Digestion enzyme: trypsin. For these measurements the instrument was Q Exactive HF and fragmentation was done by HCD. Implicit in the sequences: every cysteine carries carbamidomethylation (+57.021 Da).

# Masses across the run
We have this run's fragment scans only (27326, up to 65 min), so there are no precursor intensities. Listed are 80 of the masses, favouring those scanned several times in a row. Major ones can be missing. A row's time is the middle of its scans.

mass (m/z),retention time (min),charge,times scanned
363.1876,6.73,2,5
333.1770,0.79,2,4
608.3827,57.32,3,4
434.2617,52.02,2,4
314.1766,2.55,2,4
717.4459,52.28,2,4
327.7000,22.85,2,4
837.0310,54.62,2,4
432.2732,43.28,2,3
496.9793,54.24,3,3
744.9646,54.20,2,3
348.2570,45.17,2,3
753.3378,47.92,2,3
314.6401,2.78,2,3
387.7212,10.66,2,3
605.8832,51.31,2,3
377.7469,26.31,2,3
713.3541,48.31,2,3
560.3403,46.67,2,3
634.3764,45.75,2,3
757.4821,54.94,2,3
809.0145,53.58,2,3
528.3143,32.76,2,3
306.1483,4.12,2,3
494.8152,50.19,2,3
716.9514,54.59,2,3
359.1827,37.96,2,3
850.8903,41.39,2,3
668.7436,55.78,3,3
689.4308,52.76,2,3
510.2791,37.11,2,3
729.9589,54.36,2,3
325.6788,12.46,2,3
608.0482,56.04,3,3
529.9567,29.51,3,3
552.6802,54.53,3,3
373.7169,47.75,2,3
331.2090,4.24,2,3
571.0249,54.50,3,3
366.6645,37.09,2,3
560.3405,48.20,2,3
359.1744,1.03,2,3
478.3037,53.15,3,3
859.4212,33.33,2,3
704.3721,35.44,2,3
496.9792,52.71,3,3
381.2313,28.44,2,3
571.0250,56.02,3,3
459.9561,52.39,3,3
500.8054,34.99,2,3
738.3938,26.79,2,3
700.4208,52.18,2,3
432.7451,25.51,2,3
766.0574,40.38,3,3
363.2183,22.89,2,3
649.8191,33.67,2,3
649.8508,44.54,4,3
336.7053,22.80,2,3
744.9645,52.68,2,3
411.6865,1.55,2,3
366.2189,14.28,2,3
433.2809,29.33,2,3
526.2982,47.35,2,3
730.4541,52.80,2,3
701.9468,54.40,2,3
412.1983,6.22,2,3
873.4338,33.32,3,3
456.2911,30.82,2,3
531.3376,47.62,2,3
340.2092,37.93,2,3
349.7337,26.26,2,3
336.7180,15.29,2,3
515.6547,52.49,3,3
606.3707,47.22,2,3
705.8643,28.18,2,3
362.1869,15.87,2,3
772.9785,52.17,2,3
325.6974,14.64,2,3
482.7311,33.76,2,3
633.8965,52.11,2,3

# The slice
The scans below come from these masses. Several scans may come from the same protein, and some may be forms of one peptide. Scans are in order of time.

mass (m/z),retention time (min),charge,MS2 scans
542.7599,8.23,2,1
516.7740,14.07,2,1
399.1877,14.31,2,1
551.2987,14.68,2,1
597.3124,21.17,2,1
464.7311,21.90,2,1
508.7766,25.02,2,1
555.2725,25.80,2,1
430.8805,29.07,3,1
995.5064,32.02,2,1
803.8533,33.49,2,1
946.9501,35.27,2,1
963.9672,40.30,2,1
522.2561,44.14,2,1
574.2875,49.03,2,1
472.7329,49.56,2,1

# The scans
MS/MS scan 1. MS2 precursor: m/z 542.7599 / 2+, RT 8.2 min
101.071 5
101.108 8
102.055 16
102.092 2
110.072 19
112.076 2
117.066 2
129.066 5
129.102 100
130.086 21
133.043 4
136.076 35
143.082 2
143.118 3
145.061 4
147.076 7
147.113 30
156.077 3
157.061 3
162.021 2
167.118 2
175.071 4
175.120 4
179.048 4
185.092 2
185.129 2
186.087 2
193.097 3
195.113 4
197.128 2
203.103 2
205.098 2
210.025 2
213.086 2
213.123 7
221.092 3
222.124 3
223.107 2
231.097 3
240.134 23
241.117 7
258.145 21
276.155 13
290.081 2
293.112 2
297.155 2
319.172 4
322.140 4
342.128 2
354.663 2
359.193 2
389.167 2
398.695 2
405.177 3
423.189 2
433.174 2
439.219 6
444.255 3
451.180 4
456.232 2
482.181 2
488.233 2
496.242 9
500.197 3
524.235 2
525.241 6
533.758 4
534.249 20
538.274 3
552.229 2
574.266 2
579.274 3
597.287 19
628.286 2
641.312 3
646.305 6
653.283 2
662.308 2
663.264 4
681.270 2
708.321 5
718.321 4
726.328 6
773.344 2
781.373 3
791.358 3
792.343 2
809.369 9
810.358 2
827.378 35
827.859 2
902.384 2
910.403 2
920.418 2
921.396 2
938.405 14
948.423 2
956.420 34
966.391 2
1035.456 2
Peptide call: KETETGYEK [99%]
Fragment ions:
mz,ion
101.108,a1
102.055,immonium E
129.102,y1-H2O
130.086,y1-NH3
136.076,immonium Y
147.113,y1
193.097,GY-CO internal
203.103,ET-CO internal
213.086,ET-H2O internal
221.092,GY internal
231.097,ET internal
240.134,b2-H2O
241.117,b2-NH3
258.145,b2
276.155,y2
293.112,YE internal
322.140,TGY internal
354.663,y6-H2O++
359.193,b3
389.167,TETG internal
439.219,y3
451.180,ETGY internal
488.233,b4
496.242,y4
533.758,precursor-H2O++
534.249,precursor-NH3++
579.274,y5-H2O
597.287,y5
646.305,b6
708.321,y6-H2O
726.328,y6
781.373,a7
791.358,b7-H2O
792.343,b7-NH3
809.369,b7
810.358,y7-NH3
827.378,y7
938.405,b8
956.420,y8

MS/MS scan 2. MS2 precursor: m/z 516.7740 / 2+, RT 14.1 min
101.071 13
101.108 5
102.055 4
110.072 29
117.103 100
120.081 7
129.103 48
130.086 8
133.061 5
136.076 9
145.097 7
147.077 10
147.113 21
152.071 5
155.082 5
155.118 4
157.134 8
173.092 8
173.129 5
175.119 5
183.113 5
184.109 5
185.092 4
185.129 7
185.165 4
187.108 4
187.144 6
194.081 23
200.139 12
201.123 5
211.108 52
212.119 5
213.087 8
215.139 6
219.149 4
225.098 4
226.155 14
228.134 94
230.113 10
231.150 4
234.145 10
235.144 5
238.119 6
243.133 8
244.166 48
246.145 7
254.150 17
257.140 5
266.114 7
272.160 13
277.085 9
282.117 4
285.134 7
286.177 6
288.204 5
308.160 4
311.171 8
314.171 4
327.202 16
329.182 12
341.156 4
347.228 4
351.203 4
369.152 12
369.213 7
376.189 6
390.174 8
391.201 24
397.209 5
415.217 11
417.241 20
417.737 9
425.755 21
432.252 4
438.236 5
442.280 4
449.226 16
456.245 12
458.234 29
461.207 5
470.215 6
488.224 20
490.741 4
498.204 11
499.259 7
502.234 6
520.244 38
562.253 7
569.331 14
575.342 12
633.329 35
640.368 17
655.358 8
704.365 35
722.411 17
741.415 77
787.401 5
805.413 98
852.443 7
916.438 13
Peptide call: VQTAIEM(ox)PK [99%]
Fragment ions:
mz,ion
101.071,immonium Q
101.108,immonium K
102.055,immonium E
129.103,y1-H2O
130.086,y1-NH3
147.113,y1
200.139,a2
211.108,b2-NH3
226.155,y2-H2O
228.134,b2
244.166,y2
286.177,TAI internal
308.160,y5-H2O++
311.171,b3-H2O
314.171,AIE internal
327.202,y3-CH4SO
329.182,b3
391.201,y3
415.217,TAIE internal
456.245,y4-CH4SO
458.234,y8-H2O++
461.207,AIEM(ox) internal
502.234,y4-H2O
520.244,y4
569.331,y5-CH4SO
633.329,y5
640.368,y6-CH4SO
704.365,y6
741.415,y7-CH4SO
787.401,y7-H2O
805.413,y7
916.438,y8-NH3

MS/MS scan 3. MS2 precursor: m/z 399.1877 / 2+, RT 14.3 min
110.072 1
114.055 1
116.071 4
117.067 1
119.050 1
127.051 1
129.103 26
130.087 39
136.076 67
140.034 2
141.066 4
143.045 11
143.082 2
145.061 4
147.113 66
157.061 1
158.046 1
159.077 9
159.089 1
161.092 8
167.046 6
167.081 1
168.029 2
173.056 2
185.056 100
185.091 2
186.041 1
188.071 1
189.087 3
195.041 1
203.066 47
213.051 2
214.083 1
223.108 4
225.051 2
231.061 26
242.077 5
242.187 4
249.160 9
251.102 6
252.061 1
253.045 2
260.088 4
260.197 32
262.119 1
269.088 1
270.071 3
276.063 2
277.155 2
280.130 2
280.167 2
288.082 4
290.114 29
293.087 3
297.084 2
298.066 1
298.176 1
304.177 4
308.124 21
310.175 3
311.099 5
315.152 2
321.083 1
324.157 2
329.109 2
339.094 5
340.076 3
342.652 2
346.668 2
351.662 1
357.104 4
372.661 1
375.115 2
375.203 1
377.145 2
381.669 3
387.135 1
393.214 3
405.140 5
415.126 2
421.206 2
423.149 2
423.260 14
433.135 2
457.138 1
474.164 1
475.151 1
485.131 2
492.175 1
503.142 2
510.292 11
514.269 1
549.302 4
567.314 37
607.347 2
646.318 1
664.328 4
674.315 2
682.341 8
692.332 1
Peptide call: DDGSYIK [99%]
Fragment ions:
mz,ion
117.067,GS-CO internal
127.051,GS-H2O internal
129.103,y1-H2O
130.087,y1-NH3
136.076,immonium Y
145.061,GS internal
147.113,y1
173.056,DG internal
203.066,a2
213.051,b2-H2O
223.108,SY-CO internal
231.061,b2
242.187,y2-H2O
249.160,YI-CO internal
251.102,SY internal
260.088,a3
260.197,y2
270.071,b3-H2O
277.155,YI internal
288.082,b3
290.114,GSY-H2O internal
308.124,GSY internal
357.104,b4-H2O
375.115,b4
421.206,GSYI internal
423.149,DGSY internal
423.260,y3
510.292,y4
549.302,y5-H2O
567.314,y5
664.328,y6-H2O
682.341,y6

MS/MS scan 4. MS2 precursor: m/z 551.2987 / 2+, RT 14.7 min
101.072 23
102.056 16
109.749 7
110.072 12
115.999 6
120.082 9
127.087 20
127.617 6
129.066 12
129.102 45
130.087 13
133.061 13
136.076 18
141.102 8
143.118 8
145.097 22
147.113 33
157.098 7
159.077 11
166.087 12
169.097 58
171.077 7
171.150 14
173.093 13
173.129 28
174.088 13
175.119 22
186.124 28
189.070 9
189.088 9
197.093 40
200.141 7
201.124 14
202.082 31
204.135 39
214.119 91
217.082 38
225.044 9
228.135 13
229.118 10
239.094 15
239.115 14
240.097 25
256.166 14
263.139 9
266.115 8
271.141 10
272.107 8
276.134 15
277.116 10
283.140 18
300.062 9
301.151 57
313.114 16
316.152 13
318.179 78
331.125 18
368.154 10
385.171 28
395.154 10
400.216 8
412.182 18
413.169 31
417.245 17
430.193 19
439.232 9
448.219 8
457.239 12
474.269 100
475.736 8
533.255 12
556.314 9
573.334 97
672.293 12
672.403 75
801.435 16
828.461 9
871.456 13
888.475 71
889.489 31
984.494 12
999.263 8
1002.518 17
Peptide call: VNSEVVGVNGK [99%]
Fragment ions:
mz,ion
102.056,immonium E
129.102,y1-H2O
130.087,y1-NH3
147.113,y1
157.098,VG internal
174.088,NS-CO internal
186.124,a2
189.088,SE-CO internal
197.093,b2-NH3
201.124,EV-CO internal
202.082,NS internal
204.135,y2
214.119,b2
217.082,SE internal
229.118,EV internal
256.166,VVG internal
271.141,GVN internal
283.140,b3-H2O
301.151,b3
313.114,NSE-H2O internal
316.152,SEV internal
318.179,y3
331.125,NSE internal
400.216,y4-NH3
412.182,b4-H2O
413.169,b4-NH3
417.245,y4
430.193,b4
457.239,y5-NH3
474.269,y5
556.314,y6-NH3
573.334,y6
672.403,y7
801.435,y8
871.456,y9-NH3
888.475,y9
984.494,y10-H2O
1002.518,y10

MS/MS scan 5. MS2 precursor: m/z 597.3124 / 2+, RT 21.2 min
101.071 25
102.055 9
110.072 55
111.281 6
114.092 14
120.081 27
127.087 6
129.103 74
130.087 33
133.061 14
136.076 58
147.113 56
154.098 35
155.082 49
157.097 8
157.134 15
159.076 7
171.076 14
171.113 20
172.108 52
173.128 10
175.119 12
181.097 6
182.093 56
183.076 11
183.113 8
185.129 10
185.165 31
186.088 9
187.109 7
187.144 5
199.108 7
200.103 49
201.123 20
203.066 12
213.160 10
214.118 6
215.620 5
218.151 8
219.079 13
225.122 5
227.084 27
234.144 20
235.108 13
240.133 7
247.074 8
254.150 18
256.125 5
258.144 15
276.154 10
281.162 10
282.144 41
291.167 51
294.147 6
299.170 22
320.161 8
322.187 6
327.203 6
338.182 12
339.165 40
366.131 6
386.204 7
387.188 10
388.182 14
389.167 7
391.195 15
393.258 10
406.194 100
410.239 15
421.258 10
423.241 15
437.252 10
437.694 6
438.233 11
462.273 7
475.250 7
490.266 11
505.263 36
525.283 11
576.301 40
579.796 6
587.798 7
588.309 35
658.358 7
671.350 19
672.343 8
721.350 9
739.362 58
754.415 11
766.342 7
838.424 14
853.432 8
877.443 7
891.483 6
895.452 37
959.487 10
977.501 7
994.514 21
Peptide call: QAVGVYAVN(deam)GSK [99%]
Fragment ions:
mz,ion
101.071,a1
129.103,y1-H2O
130.087,y1-NH3
136.076,immonium Y
147.113,y1
157.097,VG internal
171.113,AV internal
172.108,a2
182.093,b2-H2O
183.076,b2-NH3
200.103,b2
234.144,y2
235.108,YA internal
281.162,b3-H2O
282.144,b3-NH3
291.167,y3
299.170,b3
320.161,GVY internal
327.203,AVGV internal
338.182,b4-H2O
339.165,b4-NH3
388.182,y4-H2O
389.167,y4-NH3
391.195,GVYA internal
406.194,y4
437.252,b5-H2O
438.233,b5-NH3
505.263,y5
576.301,y6
588.309,precursor-H2O++
671.350,b7-H2O
672.343,b7-NH3
721.350,y7-H2O
739.362,y7
838.424,y8
877.443,y9-H2O
895.452,y9
977.501,y10-NH3
994.514,y10

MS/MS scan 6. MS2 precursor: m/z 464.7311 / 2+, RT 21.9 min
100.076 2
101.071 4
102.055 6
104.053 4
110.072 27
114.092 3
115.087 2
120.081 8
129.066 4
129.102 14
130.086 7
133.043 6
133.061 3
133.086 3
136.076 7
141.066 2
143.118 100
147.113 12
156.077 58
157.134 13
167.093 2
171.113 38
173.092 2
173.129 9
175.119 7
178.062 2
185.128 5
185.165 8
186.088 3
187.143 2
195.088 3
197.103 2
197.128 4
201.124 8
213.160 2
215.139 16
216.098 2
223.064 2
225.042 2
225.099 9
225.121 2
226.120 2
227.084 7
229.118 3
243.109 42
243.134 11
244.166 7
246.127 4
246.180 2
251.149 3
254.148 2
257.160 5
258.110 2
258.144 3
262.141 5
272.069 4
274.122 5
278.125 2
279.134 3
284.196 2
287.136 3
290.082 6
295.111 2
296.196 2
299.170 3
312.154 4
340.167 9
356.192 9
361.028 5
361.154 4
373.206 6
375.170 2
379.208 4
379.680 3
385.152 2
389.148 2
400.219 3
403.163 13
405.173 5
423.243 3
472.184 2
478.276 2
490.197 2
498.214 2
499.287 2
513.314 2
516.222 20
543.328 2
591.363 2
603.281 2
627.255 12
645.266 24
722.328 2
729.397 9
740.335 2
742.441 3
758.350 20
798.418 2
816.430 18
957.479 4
Peptide call: AVIECLSH [99%]
Fragment ions:
mz,ion
102.055,immonium E
110.072,immonium H
133.043,immonium C(cam)
143.118,a2
156.077,y1
171.113,b2
173.129,LS-CO internal
185.165,VI-CO internal
201.124,LS internal
213.160,VI internal
215.139,IE-CO internal
225.099,y2-H2O
243.109,y2
243.134,IE internal
246.127,CL-CO internal
272.069,EC-H2O internal
274.122,CL internal
284.196,b3
290.082,EC internal
356.192,y3
361.154,CLS internal
379.680,y6++
385.152,IEC-H2O internal
403.163,IEC internal
490.197,ECLS internal
498.214,y4-H2O
516.222,y4
627.255,y5-H2O
645.266,y5
740.335,y6-H2O
758.350,y6

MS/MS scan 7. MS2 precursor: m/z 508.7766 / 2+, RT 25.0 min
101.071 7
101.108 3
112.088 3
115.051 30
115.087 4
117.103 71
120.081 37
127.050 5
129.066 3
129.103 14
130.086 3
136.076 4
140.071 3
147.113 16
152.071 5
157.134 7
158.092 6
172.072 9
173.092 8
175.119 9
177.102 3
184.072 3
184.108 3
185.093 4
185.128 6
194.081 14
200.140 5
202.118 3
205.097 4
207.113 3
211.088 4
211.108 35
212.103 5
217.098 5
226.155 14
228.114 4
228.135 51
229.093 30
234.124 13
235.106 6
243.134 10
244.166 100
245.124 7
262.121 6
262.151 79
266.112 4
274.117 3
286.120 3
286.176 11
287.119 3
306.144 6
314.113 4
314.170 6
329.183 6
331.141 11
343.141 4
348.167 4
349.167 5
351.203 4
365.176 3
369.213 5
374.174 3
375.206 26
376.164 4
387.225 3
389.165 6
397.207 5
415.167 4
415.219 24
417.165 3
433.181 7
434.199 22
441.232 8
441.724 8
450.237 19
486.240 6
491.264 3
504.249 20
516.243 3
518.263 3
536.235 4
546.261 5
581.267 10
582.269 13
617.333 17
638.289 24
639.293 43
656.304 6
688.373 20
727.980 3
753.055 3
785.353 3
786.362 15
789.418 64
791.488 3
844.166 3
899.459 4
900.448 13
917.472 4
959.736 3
Compared with scan 2, this peptide measures about 15.99 Da lighter. Recurring here: that scan's b2, b3, y1 and y2. Shifted by that mass: that scan's y3 to 375.206, y4 to 504.249, y5 to 617.333, y6 to 688.373, y7 to 789.418.
Peptide call: VQTAIEMPK [99%]
Fragment ions:
mz,ion
101.071,immonium Q
101.108,immonium K
129.103,y1-H2O
130.086,y1-NH3
147.113,y1
200.140,a2
211.108,b2-NH3
226.155,y2-H2O
228.135,b2
244.166,y2
286.176,TAI internal
314.170,AIE internal
329.183,b3
374.174,IEM internal
375.206,y3
415.219,TAIE internal
450.237,y8-H2O++
486.240,y4-H2O
504.249,y4
617.333,y5
688.373,y6
789.418,y7
899.459,y8-H2O
900.448,y8-NH3
917.472,y8
Further peaks fit a co-eluting peptide: GGNFGFGDSR [z=2] - b2 115.051, y1 175.119, b3 229.093, y2 262.151, b4 376.164, b5 433.181, y4 434.199, y5 581.267, y6 638.289

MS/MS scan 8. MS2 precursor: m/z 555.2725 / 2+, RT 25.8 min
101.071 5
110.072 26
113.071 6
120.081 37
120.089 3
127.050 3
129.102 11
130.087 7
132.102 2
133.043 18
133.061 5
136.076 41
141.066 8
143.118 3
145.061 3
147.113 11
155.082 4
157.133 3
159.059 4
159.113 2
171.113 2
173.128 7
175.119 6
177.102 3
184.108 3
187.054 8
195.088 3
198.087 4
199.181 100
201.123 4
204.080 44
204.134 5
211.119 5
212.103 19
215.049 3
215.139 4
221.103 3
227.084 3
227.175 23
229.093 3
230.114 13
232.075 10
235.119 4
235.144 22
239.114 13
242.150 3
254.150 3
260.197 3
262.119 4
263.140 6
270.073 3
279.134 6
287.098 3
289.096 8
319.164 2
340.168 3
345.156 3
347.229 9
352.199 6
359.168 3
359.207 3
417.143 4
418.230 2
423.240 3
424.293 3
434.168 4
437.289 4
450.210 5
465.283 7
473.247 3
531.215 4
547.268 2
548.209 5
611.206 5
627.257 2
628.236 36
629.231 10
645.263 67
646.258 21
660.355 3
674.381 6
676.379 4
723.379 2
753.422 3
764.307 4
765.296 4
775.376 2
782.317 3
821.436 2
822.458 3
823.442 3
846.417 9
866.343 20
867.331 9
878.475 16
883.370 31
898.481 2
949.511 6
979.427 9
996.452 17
Peptide call: CAGFNNVSLK [99%]
Fragment ions:
mz,ion
120.081,immonium F
129.102,y1-H2O
130.087,y1-NH3
133.043,a1
147.113,y1
204.080,a2
232.075,b2
260.197,y2
289.096,b3
347.229,y3
674.381,y6
878.475,y8
949.511,y9

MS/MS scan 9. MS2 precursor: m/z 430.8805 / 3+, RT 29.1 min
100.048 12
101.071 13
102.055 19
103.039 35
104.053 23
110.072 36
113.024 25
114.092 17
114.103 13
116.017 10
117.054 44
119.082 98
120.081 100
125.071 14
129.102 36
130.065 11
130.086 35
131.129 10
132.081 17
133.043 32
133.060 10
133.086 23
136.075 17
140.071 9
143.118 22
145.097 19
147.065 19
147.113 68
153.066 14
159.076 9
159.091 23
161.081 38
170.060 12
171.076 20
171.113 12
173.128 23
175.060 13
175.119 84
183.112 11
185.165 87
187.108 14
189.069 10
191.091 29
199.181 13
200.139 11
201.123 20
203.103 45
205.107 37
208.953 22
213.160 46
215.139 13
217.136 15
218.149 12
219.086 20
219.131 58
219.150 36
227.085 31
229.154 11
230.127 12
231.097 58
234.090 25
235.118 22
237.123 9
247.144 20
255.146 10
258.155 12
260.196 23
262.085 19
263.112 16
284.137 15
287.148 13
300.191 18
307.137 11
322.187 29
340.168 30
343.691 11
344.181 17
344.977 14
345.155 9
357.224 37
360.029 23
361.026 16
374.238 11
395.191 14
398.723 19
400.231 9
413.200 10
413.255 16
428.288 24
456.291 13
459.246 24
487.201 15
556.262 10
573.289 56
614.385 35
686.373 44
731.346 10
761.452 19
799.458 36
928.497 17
Peptide call: TCTELLNHFR [99%]
Fragment ions:
mz,ion
102.055,immonium E
110.072,immonium H
120.081,immonium F
133.043,immonium C(cam)
175.119,y1
230.127,y3++
234.090,a2
262.085,b2
287.148,y4++
322.187,y2
343.691,y5++
344.181,TEL internal
400.231,y6++
459.246,y3
556.262,y4-NH3
573.289,y4
686.373,y5
799.458,y6
928.497,y7

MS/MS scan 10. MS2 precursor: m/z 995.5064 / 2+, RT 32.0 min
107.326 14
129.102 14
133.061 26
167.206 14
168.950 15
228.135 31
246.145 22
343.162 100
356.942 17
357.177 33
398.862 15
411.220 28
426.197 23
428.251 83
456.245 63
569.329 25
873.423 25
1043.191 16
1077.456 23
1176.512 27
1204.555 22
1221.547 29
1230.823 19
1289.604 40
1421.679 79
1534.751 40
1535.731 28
Peptide call: AGVDIITVDSAHGHSQGVIN [90%]
Fragment ions:
mz,ion
133.061,y1
228.135,b3
246.145,y2
343.162,b4
428.251,a5
456.245,b5
569.329,b6
873.423,y17-NH3++
1221.547,y12
1421.679,y14
1534.751,y15

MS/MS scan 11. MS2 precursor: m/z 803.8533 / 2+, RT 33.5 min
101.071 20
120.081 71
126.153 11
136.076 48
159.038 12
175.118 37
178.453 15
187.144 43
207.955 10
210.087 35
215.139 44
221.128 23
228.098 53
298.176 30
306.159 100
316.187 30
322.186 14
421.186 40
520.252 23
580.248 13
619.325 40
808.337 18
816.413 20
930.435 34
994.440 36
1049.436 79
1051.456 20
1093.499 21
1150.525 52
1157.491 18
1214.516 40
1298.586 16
Peptide call: GSTFGYNNM(ox)VVDMR [99%]
Fragment ions:
mz,ion
120.081,immonium F
136.076,immonium Y
175.118,y1
228.098,b3-H2O
306.159,y2
421.186,y3
520.252,y4
619.325,y5
994.440,y8
1093.499,y9-CH4SO
1150.525,y10-CH4SO
1157.491,y9
1214.516,y10

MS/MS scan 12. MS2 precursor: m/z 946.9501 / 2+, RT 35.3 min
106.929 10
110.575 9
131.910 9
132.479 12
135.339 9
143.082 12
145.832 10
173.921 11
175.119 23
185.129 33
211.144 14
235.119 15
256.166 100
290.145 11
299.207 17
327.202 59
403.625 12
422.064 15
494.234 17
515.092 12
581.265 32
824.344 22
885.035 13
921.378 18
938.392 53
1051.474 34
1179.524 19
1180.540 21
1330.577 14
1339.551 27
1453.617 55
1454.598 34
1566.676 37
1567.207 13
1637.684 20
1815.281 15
Peptide call: AALALNCQINNESGFDR [99%]
Fragment ions:
mz,ion
143.082,b2
175.119,y1
185.129,AL internal
256.166,b3
290.145,y2
299.207,a4
327.202,b4
494.234,y4
581.265,y5
824.344,y7
921.378,y8-NH3
938.392,y8
1051.474,y9
1179.524,y10
1339.551,y11
1453.617,y12
1566.676,y13

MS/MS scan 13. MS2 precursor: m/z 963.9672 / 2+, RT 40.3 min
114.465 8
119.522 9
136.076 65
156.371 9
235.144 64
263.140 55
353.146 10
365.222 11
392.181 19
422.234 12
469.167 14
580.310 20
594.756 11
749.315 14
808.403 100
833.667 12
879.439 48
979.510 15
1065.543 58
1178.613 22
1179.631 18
Peptide call: YVEAGNDLSVAPMGTGAFK [99%]
Fragment ions:
mz,ion
136.076,immonium Y
235.144,a2
263.140,b2
365.222,y3
392.181,b3
422.234,y4
580.310,y6
749.315,b7
808.403,y8
879.439,y9
1065.543,y11
1178.613,y12

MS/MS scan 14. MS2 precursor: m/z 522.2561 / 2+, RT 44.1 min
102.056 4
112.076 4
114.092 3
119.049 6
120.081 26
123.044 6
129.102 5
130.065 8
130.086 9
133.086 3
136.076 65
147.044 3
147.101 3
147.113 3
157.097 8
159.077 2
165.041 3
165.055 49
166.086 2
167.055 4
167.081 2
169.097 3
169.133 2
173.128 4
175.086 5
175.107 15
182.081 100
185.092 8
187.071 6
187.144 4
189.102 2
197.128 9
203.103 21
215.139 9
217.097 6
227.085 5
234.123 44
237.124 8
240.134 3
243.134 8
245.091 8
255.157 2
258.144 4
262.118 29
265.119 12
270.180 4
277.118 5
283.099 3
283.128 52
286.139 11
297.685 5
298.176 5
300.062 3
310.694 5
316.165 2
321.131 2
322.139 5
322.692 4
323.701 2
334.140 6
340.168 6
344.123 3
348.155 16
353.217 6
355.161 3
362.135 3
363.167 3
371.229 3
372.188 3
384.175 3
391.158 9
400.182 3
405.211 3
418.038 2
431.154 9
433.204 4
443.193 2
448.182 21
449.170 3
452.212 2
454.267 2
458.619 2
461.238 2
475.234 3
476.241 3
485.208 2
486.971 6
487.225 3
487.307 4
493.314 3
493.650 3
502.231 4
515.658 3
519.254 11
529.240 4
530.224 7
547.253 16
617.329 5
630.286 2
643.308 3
Peptide call: NFEGVITTY [99%]
Fragment ions:
mz,ion
102.056,immonium E
120.081,immonium F
129.102,GV-CO internal
136.076,immonium Y
157.097,GV internal
159.077,EG-CO internal
175.107,TT-CO internal
182.081,y1
185.092,TT-H2O internal
187.071,EG internal
187.144,IT-CO internal
197.128,IT-H2O internal
203.103,TT internal
215.139,IT internal
234.123,a2
245.091,b2-NH3
262.118,b2
265.119,y2-H2O
270.180,GVI internal
277.118,FE internal
283.128,y2
286.139,EGV internal
334.140,FEG internal
363.167,a3
371.229,GVIT internal
384.175,y3
391.158,b3
431.154,b4-NH3
433.204,FEGV internal
448.182,b4
519.254,a5
529.240,b5-H2O
530.224,b5-NH3
547.253,b5
643.308,b6-NH3

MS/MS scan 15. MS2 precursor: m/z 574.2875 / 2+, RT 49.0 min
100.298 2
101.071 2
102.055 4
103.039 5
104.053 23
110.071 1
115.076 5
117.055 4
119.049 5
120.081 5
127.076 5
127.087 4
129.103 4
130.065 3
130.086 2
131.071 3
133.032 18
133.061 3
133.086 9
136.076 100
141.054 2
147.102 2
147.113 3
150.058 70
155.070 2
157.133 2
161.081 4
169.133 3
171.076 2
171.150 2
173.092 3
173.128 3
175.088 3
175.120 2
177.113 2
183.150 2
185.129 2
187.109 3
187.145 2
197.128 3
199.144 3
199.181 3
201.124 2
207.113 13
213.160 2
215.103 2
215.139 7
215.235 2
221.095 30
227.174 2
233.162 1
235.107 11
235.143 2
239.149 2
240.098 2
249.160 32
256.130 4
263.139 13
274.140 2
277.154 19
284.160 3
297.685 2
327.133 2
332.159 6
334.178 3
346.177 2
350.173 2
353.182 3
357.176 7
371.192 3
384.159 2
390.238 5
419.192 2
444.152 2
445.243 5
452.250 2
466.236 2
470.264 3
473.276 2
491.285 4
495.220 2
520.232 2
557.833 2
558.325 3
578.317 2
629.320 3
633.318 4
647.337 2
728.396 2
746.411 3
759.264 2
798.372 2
Peptide call: YILTSSVYAM [99%]
Fragment ions:
mz,ion
104.053,immonium M
136.076,immonium Y
150.058,y1
187.109,SV internal
187.145,LT-CO internal
197.128,LT-H2O internal
199.181,IL-CO internal
207.113,YA-CO internal
215.139,LT internal
221.095,y2
227.174,IL internal
235.107,YA internal
235.143,VY-CO internal
249.160,a2
256.130,SSV-H2O internal
263.139,VY internal
274.140,SSV internal
277.154,b2
332.159,SVY-H2O internal
334.178,VYA internal
350.173,SVY internal
384.159,y3
390.238,b3
473.276,b4-H2O
491.285,b4
578.317,b5
647.337,b6-H2O
746.411,b7-H2O

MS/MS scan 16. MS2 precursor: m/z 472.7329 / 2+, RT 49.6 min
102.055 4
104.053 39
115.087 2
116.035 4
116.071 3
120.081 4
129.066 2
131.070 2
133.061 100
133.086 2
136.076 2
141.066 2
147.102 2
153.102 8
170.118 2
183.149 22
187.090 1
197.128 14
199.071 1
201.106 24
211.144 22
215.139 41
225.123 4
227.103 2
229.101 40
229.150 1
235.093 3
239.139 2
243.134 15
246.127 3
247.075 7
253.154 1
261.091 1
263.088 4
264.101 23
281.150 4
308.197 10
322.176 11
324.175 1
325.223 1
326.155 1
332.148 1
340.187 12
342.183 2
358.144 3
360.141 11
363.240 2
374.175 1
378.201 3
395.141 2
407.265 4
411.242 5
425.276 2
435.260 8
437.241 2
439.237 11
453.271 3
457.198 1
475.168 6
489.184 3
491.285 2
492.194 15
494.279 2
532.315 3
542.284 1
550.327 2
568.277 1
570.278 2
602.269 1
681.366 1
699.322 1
Peptide call: ELPLPMMN [99%]
Fragment ions:
mz,ion
102.055,a1
104.053,immonium M
116.035,y1-NH3
133.061,y1
183.149,LP-CO internal
201.106,PM-CO internal
211.144,LP internal
215.139,a2
225.123,b2-H2O
229.101,PM internal
235.093,MM-CO internal
243.134,b2
247.075,y2-NH3
263.088,MM internal
264.101,y2
308.197,PLP internal
322.176,b3-H2O
340.187,b3
342.183,LPM internal
360.141,PMM internal
395.141,y3
425.276,a4
435.260,b4-H2O
439.237,PLPM internal
453.271,b4
475.168,y4-NH3
492.194,y4
532.315,b5-H2O
550.327,b5
570.278,PLPMM internal
681.366,b6

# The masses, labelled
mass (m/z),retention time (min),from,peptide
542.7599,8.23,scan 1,KETETGYEK
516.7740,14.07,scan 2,VQTAIEM(ox)PK
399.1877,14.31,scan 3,DDGSYIK
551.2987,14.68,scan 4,VNSEVVGVNGK
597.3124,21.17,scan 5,QAVGVYAVN(deam)GSK
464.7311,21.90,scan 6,AVIECLSH
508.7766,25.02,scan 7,VQTAIEMPK
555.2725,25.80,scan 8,CAGFNNVSLK
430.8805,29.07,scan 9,TCTELLNHFR
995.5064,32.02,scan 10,AGVDIITVDSAHGHSQGVIN
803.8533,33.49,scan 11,GSTFGYNNM(ox)VVDMR
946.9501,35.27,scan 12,AALALNCQINNESGFDR
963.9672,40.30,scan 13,YVEAGNDLSVAPMGTGAFK
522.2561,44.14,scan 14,NFEGVITTY
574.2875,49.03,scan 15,YILTSSVYAM
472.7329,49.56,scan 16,ELPLPMMN